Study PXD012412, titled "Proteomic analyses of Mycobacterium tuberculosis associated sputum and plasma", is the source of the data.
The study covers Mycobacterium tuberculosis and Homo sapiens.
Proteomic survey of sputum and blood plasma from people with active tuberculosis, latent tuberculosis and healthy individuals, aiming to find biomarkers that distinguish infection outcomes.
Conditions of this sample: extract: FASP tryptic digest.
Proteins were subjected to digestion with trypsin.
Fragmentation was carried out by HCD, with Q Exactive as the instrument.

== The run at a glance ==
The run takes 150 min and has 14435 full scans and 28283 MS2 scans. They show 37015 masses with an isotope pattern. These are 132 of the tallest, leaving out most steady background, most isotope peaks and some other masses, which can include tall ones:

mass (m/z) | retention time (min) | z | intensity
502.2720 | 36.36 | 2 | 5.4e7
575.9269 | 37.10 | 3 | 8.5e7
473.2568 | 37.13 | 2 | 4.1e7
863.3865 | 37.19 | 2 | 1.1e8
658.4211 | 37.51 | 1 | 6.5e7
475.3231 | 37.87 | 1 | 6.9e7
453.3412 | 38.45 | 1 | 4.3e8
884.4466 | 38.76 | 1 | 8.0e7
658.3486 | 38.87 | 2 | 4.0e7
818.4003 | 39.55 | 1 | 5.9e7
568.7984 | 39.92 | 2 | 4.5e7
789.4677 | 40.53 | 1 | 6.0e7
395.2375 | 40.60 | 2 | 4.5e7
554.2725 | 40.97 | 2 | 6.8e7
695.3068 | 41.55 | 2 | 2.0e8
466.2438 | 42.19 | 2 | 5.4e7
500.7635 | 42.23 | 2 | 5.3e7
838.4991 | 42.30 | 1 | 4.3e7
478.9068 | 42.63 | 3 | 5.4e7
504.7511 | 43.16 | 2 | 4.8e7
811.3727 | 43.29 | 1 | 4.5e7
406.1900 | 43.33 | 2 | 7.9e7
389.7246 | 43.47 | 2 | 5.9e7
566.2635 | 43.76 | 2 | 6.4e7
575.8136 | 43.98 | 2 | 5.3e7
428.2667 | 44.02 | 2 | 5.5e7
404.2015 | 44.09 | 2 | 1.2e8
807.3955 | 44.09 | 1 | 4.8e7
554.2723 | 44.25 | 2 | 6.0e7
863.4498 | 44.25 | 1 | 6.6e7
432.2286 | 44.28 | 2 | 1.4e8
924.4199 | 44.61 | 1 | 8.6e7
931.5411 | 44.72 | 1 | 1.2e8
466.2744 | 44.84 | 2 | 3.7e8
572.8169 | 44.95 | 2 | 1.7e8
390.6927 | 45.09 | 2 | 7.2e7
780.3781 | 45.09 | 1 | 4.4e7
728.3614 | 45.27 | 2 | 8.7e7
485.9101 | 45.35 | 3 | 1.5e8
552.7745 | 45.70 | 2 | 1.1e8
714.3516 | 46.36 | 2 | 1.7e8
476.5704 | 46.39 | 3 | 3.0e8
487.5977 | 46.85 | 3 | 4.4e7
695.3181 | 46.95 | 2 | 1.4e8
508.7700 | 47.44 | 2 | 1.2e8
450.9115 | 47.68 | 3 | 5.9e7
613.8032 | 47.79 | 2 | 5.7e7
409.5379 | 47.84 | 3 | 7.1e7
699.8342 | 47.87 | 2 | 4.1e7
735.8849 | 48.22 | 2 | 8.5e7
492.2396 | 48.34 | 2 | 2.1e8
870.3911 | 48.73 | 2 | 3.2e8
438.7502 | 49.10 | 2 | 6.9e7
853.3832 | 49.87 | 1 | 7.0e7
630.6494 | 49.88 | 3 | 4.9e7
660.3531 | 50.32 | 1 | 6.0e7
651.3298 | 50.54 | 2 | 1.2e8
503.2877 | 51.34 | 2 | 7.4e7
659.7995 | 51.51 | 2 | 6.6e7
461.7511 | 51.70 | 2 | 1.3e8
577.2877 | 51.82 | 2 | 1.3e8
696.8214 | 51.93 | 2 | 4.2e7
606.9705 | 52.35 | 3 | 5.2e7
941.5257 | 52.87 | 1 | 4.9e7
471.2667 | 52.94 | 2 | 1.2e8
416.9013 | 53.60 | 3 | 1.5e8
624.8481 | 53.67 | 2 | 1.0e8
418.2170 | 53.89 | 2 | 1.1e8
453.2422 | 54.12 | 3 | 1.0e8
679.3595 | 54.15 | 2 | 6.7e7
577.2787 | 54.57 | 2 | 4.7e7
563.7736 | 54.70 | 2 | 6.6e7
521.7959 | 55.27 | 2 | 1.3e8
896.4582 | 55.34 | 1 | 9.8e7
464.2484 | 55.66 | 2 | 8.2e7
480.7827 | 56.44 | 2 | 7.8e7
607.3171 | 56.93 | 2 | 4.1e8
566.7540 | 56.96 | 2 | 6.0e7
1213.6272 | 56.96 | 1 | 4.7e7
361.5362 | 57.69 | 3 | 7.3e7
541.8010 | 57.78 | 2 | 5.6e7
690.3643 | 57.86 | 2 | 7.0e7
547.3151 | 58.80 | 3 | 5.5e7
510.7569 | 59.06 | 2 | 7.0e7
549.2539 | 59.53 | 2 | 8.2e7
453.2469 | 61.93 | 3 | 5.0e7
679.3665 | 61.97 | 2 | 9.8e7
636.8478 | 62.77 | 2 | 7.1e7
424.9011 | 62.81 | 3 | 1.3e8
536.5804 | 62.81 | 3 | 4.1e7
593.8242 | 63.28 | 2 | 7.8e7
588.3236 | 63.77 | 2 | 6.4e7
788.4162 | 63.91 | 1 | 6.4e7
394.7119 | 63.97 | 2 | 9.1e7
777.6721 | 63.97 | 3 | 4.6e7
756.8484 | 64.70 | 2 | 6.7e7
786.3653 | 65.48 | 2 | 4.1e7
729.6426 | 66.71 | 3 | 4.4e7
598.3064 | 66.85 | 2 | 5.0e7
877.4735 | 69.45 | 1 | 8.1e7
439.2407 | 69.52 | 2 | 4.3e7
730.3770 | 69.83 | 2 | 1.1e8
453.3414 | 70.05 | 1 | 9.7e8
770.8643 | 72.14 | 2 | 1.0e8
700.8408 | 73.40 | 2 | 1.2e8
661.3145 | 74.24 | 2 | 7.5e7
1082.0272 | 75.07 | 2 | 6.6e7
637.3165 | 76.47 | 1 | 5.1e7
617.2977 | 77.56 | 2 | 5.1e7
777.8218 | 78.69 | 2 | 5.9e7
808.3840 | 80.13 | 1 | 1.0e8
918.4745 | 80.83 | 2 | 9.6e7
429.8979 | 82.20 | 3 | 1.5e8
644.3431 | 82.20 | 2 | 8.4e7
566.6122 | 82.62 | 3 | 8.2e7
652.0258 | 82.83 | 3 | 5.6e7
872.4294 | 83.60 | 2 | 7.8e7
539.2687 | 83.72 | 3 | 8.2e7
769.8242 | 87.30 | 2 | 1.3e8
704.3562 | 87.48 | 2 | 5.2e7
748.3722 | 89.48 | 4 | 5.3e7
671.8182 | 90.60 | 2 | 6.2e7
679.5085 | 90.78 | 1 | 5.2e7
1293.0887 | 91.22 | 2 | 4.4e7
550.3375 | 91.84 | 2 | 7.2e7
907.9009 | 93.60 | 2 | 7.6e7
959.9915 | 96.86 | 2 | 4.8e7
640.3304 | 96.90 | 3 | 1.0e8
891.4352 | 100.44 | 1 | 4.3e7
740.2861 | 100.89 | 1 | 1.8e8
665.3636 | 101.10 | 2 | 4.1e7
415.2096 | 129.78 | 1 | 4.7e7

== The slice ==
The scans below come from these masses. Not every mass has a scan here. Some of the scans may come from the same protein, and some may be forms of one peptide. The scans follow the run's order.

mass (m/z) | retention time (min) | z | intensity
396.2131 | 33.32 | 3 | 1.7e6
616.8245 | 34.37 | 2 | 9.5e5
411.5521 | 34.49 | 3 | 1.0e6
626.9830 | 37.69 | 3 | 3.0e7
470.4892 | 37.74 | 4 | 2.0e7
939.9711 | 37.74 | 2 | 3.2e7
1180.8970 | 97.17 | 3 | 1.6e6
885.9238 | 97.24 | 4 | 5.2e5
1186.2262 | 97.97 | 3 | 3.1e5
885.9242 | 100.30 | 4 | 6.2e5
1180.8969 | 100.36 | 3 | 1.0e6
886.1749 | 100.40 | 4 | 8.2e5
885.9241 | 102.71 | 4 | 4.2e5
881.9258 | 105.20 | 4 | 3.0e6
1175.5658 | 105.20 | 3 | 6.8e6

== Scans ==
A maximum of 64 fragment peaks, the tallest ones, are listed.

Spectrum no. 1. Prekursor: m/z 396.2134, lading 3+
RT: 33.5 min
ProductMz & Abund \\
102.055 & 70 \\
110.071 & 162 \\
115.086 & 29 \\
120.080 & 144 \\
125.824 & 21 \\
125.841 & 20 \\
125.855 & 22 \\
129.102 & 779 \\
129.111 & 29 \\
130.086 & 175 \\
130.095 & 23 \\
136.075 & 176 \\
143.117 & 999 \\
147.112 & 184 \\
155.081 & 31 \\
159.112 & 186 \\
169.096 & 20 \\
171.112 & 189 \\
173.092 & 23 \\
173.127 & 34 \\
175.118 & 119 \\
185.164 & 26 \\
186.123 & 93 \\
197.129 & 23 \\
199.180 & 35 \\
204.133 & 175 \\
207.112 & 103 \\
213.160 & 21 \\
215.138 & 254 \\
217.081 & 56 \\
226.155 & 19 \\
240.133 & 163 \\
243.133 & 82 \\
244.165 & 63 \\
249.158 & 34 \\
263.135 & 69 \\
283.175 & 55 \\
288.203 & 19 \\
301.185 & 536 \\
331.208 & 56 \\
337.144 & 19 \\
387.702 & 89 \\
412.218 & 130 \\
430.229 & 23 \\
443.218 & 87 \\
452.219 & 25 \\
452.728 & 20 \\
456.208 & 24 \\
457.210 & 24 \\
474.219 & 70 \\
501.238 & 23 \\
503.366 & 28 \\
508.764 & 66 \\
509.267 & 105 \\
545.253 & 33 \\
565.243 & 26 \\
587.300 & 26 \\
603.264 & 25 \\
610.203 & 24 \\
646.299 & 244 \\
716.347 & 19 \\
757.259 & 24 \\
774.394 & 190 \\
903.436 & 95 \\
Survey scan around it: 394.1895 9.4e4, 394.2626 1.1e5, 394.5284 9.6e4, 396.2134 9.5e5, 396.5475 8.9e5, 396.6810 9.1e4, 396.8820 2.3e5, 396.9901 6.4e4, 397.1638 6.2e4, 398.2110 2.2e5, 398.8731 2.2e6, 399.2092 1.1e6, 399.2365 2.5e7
Peptide call: AVLEKTDEPGK (0.99)
Fragment ions:
  147.112 y1
  204.133 y2
  301.185 y3
  430.229 y4
  545.253 y5
  646.299 y6
  774.394 y7
  387.702 y7 2+
  903.436 y8
  452.219 y8 2+
  508.764 y9 2+
  171.112 b2
  129.102 y1-H2O
  130.086 y1-NH3
  186.123 y2-H2O
  283.175 y3-H2O
  412.218 y4-H2O
  443.218 y8-H2O 2+
  143.117 a2
  155.081 internal PG
  185.164 internal VL-CO
  213.160 internal VL
  215.138 internal LE-CO
  217.081 internal TD
  243.133 internal LE
  474.219 internal EKTD
  102.055 Imm-E

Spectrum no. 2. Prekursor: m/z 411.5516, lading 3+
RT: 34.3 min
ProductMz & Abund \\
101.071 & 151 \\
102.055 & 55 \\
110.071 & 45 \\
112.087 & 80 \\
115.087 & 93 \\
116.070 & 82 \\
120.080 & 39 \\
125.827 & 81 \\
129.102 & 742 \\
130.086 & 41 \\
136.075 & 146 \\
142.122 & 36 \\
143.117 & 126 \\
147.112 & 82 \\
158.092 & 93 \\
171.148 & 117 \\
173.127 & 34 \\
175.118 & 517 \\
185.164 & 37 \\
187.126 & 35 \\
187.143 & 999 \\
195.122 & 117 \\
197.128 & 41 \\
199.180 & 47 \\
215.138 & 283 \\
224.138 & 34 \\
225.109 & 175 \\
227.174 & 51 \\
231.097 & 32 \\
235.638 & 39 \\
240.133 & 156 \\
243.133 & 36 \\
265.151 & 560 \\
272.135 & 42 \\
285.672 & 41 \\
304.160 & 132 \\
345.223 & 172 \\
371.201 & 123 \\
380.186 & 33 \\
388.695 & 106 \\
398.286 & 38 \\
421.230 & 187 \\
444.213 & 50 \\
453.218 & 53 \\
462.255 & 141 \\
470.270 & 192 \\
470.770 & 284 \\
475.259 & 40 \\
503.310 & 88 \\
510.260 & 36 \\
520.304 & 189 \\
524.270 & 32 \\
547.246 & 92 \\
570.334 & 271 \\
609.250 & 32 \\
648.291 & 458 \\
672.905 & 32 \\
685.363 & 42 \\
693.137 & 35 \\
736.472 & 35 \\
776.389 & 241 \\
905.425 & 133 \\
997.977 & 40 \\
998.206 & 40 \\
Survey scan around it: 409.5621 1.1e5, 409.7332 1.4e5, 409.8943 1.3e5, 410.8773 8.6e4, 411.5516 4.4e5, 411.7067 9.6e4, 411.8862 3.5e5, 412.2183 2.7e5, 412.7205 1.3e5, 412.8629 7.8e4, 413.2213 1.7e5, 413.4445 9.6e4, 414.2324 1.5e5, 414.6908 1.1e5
Peptide call: TLIEKTNEER (0.99)
Fragment ions:
  175.118 y1
  304.160 y2
  547.246 y4
  648.291 y5
  776.389 y6
  388.695 y6 2+
  905.425 y7
  453.218 y7 2+
  215.138 b2
  158.092 y1-NH3
  380.186 y6-NH3 2+
  444.213 y7-H2O 2+
  197.128 b2-H2O
  187.143 a2
  102.055 Imm-E
  112.087 Imm-R-NH3

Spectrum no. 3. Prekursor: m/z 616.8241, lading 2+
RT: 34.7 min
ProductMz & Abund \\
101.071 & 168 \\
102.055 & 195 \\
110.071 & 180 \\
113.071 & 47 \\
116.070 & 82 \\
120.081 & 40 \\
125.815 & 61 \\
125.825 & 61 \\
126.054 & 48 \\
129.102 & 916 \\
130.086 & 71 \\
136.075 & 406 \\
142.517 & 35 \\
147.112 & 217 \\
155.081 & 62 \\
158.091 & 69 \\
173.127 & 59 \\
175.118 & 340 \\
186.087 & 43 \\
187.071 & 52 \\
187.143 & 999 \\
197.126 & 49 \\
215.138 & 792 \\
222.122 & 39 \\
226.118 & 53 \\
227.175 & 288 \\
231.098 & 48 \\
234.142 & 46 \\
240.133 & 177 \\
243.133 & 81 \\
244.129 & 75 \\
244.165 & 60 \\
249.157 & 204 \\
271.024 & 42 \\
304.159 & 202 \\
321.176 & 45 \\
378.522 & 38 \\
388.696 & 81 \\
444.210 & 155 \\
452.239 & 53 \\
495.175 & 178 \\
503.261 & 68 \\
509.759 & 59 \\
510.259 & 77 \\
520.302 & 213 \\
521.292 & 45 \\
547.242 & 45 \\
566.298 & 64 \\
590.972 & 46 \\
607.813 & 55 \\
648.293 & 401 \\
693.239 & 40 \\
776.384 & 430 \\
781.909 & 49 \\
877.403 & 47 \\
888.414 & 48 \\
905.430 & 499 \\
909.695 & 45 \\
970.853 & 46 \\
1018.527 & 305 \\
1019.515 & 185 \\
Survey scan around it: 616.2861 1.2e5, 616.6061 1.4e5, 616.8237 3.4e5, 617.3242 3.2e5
Same neutral mass as scan 2, in a different charge state and at about the same time. Shared peaks include scan 2's b2, y1, y2, y4, y5, y6, y6 2+ and y7.
Peptide call: TLIEKTNEER (0.99)
Fragment ions:
  175.118 y1
  304.159 y2
  547.242 y4
  648.293 y5
  776.384 y6
  388.696 y6 2+
  905.430 y7
  1018.527 y8
  509.759 y8 2+
  566.298 y9 2+
  215.138 b2
  158.091 y1-NH3
  888.414 y7-NH3
  444.210 y7-H2O 2+
  197.126 b2-H2O
  187.143 a2
  607.813 precursor-H2O 2+
  227.175 internal LI
  243.133 internal IE
  102.055 Imm-E

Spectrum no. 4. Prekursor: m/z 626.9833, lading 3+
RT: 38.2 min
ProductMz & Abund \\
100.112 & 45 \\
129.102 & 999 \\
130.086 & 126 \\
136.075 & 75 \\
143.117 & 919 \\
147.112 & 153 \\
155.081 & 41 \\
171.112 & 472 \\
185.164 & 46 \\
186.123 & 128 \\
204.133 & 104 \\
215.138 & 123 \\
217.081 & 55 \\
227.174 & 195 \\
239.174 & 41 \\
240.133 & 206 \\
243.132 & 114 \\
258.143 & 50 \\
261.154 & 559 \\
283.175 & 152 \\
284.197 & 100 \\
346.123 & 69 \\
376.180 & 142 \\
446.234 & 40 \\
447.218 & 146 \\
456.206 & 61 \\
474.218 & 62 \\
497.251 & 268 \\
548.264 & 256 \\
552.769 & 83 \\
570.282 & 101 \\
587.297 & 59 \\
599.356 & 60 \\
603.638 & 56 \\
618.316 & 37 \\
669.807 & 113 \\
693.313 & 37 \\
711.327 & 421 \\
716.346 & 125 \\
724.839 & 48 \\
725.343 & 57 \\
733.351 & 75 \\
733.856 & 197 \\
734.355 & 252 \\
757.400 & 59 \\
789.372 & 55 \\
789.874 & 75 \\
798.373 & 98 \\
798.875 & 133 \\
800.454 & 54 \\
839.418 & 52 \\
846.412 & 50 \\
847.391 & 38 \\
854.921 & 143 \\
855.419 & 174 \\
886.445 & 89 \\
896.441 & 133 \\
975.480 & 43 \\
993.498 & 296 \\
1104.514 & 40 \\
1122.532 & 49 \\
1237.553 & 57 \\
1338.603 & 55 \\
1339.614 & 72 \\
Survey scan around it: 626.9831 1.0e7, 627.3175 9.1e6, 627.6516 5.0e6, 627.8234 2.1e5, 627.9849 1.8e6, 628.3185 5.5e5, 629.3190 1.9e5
Against scan 1, the neutral mass is about 692.31 Da heavier. The peaks in common include that scan's b2, y1 and y2. Shifted by that mass, divided by the ion's charge: that scan's y3 to 993.498 (y10 here), y4 to 1122.532 (y11 here), y5 to 1237.553 (y12 here), y6 to 1338.603 (y13 here), y7 2+ to 733.856 (y14 2+ here).
Peptide call: AVLEKTDEPGKYTADGGK (0.99)
Fragment ions:
  147.112 y1
  204.133 y2
  261.154 y3
  376.180 y4
  447.218 y5
  548.264 y6
  711.327 y7
  839.418 y8
  896.441 y9
  993.498 y10
  497.251 y10 2+
  1122.532 y11
  1237.553 y12
  1338.603 y13
  669.807 y13 2+
  733.856 y14 2+
  798.373 y15 2+
  854.921 y16 2+
  570.282 y16 3+
  171.112 b2
  284.197 b3
  757.400 b7
  886.445 b8
  129.102 y1-H2O
  130.086 y1-NH3
  186.123 y2-H2O
  693.313 y7-H2O
  975.480 y10-H2O
  552.769 y11-H2O 2+
  725.343 y14-NH3 2+
  789.372 y15-H2O 2+
  846.412 y16-NH3 2+
  143.117 a2
  155.081 internal PG
  215.138 internal LE-CO
  217.081 internal TD
  240.133 internal EK-H2O
  243.132 internal LE
  258.143 internal EK
  283.175 internal PGK
  346.123 internal TDE
  446.234 internal PGKY
  474.218 internal EKTD
  136.075 Imm-Y
  734.355 y14 2+ isotope
  789.874 y15-H2O 2+ isotope
  798.875 y15 2+ isotope
  855.419 y16 2+ isotope
  1339.614 y13 isotope

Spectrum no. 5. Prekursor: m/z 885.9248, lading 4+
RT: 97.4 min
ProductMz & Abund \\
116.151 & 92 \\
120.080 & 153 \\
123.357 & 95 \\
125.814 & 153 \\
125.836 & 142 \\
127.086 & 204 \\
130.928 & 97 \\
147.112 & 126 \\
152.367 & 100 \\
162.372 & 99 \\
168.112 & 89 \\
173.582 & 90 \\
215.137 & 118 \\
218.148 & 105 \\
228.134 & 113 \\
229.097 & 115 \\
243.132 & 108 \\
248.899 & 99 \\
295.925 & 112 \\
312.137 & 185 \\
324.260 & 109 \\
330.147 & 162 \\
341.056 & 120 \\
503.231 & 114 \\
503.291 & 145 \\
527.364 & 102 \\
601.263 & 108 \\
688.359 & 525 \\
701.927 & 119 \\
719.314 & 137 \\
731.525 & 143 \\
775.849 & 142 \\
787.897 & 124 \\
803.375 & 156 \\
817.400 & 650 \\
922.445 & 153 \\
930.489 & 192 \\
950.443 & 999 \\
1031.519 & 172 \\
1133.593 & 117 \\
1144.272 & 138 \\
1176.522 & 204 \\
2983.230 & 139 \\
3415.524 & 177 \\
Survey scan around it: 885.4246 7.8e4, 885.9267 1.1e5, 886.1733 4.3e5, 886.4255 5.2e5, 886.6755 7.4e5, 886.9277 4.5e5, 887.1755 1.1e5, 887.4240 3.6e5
Peptide call: AMTVDREFPEM[+15.9949]NLESVTPMTLTTLEGGNLEAK (0.90)
Fragment ions:
  147.112 y1
  218.148 y2
  688.359 y7
  817.400 y8
  930.489 y9
  1031.519 y10
  787.897 y15 2+
  803.375 b7
  950.443 b8
  1176.522 b10
  719.314 b12 2+
  775.849 b13 2+
  922.445 a8
  215.137 internal TL
  228.134 internal NL
  229.097 internal PM
  243.132 internal LE
  312.137 internal TPM-H2O
  330.147 internal TPM
  601.263 internal PEM[+15.9949]NL
  120.080 Imm-F

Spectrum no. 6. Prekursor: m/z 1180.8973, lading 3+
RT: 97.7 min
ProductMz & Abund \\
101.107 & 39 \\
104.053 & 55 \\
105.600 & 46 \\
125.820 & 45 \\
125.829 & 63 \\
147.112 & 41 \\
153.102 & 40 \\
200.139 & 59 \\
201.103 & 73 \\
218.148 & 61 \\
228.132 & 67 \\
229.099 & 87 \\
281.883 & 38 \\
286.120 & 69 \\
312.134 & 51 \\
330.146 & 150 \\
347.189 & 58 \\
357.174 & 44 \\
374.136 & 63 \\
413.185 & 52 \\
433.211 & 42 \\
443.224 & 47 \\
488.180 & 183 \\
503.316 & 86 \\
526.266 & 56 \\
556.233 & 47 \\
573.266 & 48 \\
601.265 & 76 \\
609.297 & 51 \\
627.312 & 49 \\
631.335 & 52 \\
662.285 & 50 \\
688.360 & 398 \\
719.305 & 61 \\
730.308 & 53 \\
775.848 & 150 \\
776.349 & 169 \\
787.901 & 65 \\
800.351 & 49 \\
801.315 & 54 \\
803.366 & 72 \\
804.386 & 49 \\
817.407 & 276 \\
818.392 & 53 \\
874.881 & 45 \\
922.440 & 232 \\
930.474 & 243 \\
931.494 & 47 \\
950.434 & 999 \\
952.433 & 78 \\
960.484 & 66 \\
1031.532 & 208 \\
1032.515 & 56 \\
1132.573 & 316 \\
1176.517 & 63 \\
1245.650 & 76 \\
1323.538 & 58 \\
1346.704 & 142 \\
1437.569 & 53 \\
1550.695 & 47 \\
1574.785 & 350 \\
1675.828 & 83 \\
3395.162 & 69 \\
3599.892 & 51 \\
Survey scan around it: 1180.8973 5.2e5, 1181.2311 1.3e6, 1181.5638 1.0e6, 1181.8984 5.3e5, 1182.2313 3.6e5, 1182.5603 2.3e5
The same neutral mass as scan 5, at another charge and at about the same time. Recurring here: that scan's b13 2+, y1, y2, y7, y8, y9, y10 and y15 2+.
Peptide call: AMTVDREFPEM[+15.9949]NLESVTPMTLTTLEGGNLEAK (0.99)
Fragment ions:
  147.112 y1
  218.148 y2
  347.189 y3
  631.335 y6
  688.360 y7
  817.407 y8
  930.474 y9
  1031.532 y10
  1132.573 y11
  1245.650 y12
  1346.704 y13
  1574.785 y15
  787.901 y15 2+
  1675.828 y16
  803.366 b7
  950.434 b8
  1176.517 b10
  662.285 b11 2+
  719.305 b12 2+
  1550.695 b13
  775.848 b13 2+
  200.139 y2-H2O
  286.120 b3-H2O
  874.881 b15-H2O 2+
  922.440 a8
  201.103 internal PM-CO
  228.132 internal NL
  229.099 internal PM
  312.134 internal TPM-H2O
  330.146 internal TPM
  357.174 internal NLE
  374.136 internal PEM[+15.9949]
  488.180 internal PEM[+15.9949]N
  101.107 Imm-K
  104.053 Imm-M
  776.349 b13 2+ isotope

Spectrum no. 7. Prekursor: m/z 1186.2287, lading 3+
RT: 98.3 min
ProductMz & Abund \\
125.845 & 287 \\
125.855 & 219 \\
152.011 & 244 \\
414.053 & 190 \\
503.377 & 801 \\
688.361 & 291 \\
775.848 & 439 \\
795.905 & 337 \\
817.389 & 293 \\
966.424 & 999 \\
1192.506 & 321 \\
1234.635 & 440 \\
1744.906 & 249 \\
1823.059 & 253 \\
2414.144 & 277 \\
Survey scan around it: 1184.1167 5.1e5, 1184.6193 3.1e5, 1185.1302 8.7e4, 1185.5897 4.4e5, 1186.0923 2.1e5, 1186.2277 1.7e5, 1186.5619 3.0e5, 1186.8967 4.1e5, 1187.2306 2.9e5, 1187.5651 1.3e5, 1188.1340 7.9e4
Against scan 5, this peptide measures about 15.99 Da heavier. Recurring here: scan 5's b13 2+, y7 and y8. Moved by the same mass, divided by the ion's charge: that scan's b8 to 966.424, b10 to 1192.506, y15 2+ to 795.905.
Peptide call: AM[+15.9949]TVDREFPEMNLESVTPM[+15.9949]TLTTLEGGNLEAK (0.60)
Fragment ions:
  688.361 y7
  817.389 y8
  795.905 y15 2+
  966.424 b8
  1192.506 b10
  775.848 b13 2+

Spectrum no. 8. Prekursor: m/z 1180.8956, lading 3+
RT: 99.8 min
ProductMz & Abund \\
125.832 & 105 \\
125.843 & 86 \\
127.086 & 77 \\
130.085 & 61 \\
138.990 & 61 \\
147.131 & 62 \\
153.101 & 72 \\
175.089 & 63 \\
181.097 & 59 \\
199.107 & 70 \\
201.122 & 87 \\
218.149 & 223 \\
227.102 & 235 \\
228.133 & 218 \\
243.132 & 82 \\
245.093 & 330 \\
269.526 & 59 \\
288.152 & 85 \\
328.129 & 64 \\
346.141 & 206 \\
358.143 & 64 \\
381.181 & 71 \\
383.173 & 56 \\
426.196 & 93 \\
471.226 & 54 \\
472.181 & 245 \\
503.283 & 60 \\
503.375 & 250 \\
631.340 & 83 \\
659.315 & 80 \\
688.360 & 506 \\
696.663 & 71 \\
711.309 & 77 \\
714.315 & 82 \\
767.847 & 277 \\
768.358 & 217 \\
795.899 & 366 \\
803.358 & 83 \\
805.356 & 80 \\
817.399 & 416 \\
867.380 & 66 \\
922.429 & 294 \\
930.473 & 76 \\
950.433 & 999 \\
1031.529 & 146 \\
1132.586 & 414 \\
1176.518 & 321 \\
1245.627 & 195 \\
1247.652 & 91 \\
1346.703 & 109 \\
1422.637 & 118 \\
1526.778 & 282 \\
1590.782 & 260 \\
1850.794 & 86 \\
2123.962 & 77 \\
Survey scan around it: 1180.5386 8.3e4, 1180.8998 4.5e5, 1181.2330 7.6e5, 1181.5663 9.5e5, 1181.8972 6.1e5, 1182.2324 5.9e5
Same precursor as scan 6, but 2 min later. A modification may sit on another residue here, which would move the fragments between the two sites. The peaks in common include that scan's y2, y6, y7, y8, y9, y10, y11 and y13.
Peptide call: AMTVDREFPEMNLESVTPM[+15.9949]TLTTLEGGNLEAK (0.90)
Fragment ions:
  218.149 y2
  631.340 y6
  688.360 y7
  817.399 y8
  930.473 y9
  1031.529 y10
  1132.586 y11
  1346.703 y13
  1590.782 y15
  795.899 y15 2+
  803.358 b7
  950.433 b8
  1176.518 b10
  711.309 b12 2+
  767.847 b13 2+
  130.085 y1-NH3
  201.122 y2-NH3
  867.380 b15-NH3 2+
  175.089 a2
  181.097 internal TP-H2O
  199.107 internal TP
  227.102 internal PE
  228.133 internal NL
  243.132 internal LE
  245.093 internal PM[+15.9949]
  288.152 internal SVT
  328.129 internal TPM[+15.9949]-H2O
  346.141 internal TPM[+15.9949]
  358.143 internal PEM
  472.181 internal PEMN

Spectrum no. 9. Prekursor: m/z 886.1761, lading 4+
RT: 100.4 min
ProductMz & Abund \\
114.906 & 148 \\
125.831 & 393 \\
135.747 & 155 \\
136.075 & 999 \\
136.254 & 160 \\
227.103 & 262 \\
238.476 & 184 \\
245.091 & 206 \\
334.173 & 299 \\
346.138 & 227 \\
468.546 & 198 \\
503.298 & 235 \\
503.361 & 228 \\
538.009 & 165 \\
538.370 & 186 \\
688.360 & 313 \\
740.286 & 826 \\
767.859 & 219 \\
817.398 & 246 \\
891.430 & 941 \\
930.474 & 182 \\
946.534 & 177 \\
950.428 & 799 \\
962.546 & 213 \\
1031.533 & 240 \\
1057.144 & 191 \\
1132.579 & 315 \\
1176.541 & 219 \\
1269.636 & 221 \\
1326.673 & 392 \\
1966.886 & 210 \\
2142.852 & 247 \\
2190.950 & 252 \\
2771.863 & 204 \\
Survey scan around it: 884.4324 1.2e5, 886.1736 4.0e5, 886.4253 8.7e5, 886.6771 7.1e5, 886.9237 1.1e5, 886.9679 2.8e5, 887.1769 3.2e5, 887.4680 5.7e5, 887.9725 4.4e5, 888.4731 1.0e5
Peptide call: AMTVDREFPEMNLESVTPM[+15.9949]TLTTLEGGNLEAK via the M+1 peak (0.55); AMTVDREFPEM[+15.9949]NLESVTPMTLTTLEGGNLEAK via the M+1 peak (0.30)
The fragments leave the site open.
Fragment ions (first sequence):
  688.360 y7
  817.398 y8
  930.474 y9
  1031.533 y10
  1132.579 y11
  950.428 b8
  1176.541 b10
  767.859 b13 2+

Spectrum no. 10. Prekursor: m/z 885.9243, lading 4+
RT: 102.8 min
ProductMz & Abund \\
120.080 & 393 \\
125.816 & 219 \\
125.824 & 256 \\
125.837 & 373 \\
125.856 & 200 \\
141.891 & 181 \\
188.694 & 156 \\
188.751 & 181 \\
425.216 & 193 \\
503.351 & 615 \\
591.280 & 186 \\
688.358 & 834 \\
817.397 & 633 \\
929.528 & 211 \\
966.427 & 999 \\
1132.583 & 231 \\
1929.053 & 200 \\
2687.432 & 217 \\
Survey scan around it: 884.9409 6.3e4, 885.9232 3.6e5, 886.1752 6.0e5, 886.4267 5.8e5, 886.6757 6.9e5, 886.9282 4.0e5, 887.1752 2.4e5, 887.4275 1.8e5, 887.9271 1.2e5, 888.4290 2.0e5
The same neutral mass as scan 6, in a different charge state, but 5 min later. A modification may sit on another residue here, which would move the fragments between the two sites. The peaks in common include that scan's y7, y8 and y11.
Peptide call: AM[+15.9949]TVDREFPEMNLESVTPMTLTTLEGGNLEAK (0.55)
Fragment ions:
  688.358 y7
  817.397 y8
  1132.583 y11
  966.427 b8
  120.080 Imm-F

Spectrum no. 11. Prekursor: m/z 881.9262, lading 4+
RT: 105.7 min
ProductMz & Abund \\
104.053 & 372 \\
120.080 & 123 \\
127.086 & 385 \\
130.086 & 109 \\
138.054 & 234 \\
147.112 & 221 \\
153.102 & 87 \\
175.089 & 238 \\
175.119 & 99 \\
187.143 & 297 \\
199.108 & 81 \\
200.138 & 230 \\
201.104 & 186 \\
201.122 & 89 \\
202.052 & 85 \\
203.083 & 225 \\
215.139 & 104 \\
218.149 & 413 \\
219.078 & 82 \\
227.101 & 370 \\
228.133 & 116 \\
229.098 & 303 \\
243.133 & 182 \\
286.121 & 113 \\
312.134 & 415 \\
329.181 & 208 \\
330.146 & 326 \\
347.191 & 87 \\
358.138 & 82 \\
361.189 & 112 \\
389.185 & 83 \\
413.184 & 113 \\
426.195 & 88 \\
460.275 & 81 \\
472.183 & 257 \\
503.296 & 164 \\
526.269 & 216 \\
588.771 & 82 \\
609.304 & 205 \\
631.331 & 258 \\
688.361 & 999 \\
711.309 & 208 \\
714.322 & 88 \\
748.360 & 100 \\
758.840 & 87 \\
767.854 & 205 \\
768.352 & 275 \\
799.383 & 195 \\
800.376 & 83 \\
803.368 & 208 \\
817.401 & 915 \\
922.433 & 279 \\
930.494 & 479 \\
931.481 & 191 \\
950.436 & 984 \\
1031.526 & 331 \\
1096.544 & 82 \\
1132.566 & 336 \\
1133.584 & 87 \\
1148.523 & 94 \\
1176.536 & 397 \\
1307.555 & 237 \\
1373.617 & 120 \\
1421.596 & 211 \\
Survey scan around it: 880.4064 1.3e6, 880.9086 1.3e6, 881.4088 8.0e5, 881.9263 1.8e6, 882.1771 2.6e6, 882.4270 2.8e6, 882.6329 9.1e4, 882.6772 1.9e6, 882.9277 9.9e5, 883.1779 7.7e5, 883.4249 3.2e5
Compared with scan 8, this peptide measures about 15.99 Da lighter. Shared peaks include that scan's b13 2+, y2, y6, y7, y8, y9, y10 and y11.
Peptide call: AMTVDREFPEMNLESVTPMTLTTLEGGNLEAK (0.99)
Fragment ions:
  147.112 y1
  218.149 y2
  347.191 y3
  460.275 y4
  631.331 y6
  688.361 y7
  817.401 y8
  930.494 y9
  1031.526 y10
  1132.566 y11
  931.481 y18 2+
  203.083 b2
  803.368 b7
  950.436 b8
  1176.536 b10
  588.771 b10 2+
  1307.555 b11
  1421.596 b12
  711.309 b12 2+
  767.854 b13 2+
  130.086 y1-NH3
  200.138 y2-H2O
  201.122 y2-NH3
  329.181 y3-H2O
  799.383 y8-H2O
  800.376 y8-NH3
  286.121 b3-H2O
  758.840 b13-H2O 2+
  175.089 a2
  187.143 internal TL-CO
  199.108 internal TP
  201.104 internal PM-CO
  215.139 internal TL
  227.101 internal PE
  228.133 internal NL
  229.098 internal PM
  243.133 internal LE
  312.134 internal TPM-H2O
  330.146 internal TPM
  472.183 internal PEMN
  104.053 Imm-M
  120.080 Imm-F
  768.352 b13 2+ isotope

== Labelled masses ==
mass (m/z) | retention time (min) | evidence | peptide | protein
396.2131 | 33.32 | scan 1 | AVLEKTDEPGK | LCN1
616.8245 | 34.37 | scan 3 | TLIEKTNEER | CLU
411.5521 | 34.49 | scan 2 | TLIEKTNEER | CLU
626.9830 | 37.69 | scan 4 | AVLEKTDEPGKYTADGGK | LCN1
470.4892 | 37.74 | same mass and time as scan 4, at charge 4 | AVLEKTDEPGKYTADGGK | LCN1
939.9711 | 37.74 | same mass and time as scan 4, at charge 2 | AVLEKTDEPGKYTADGGK | LCN1
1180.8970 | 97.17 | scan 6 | AMTVDREFPEM[+15.9949]NLESVTPMTLTTLEGGNLEAK | LCN1
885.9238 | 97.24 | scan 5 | AMTVDREFPEM[+15.9949]NLESVTPMTLTTLEGGNLEAK | LCN1
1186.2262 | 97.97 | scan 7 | AM[+15.9949]TVDREFPEMNLESVTPM[+15.9949]TLTTLEGGNLEAK (uncertain) | LCN1, if the peptide is right
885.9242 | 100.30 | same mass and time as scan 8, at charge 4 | AMTVDREFPEMNLESVTPM[+15.9949]TLTTLEGGNLEAK | LCN1
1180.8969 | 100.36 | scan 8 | AMTVDREFPEMNLESVTPM[+15.9949]TLTTLEGGNLEAK | LCN1
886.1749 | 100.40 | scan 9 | AMTVDREFPEMNLESVTPM[+15.9949]TLTTLEGGNLEAK via the M+1 peak (site uncertain) | LCN1
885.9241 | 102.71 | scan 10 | AM[+15.9949]TVDREFPEMNLESVTPMTLTTLEGGNLEAK (uncertain) | LCN1, if the peptide is right
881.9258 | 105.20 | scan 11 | AMTVDREFPEMNLESVTPMTLTTLEGGNLEAK | LCN1
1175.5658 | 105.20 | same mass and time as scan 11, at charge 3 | AMTVDREFPEMNLESVTPMTLTTLEGGNLEAK | LCN1

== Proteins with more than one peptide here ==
- Scans 1, 4, 5, 6, 8, 9 and 11: 3 peptides of Lipocalin-1 (LCN1, P31025). These scans cover residues 39-70 and 84-101 of its 176 residues. Scans 7 and 10 may belong here too.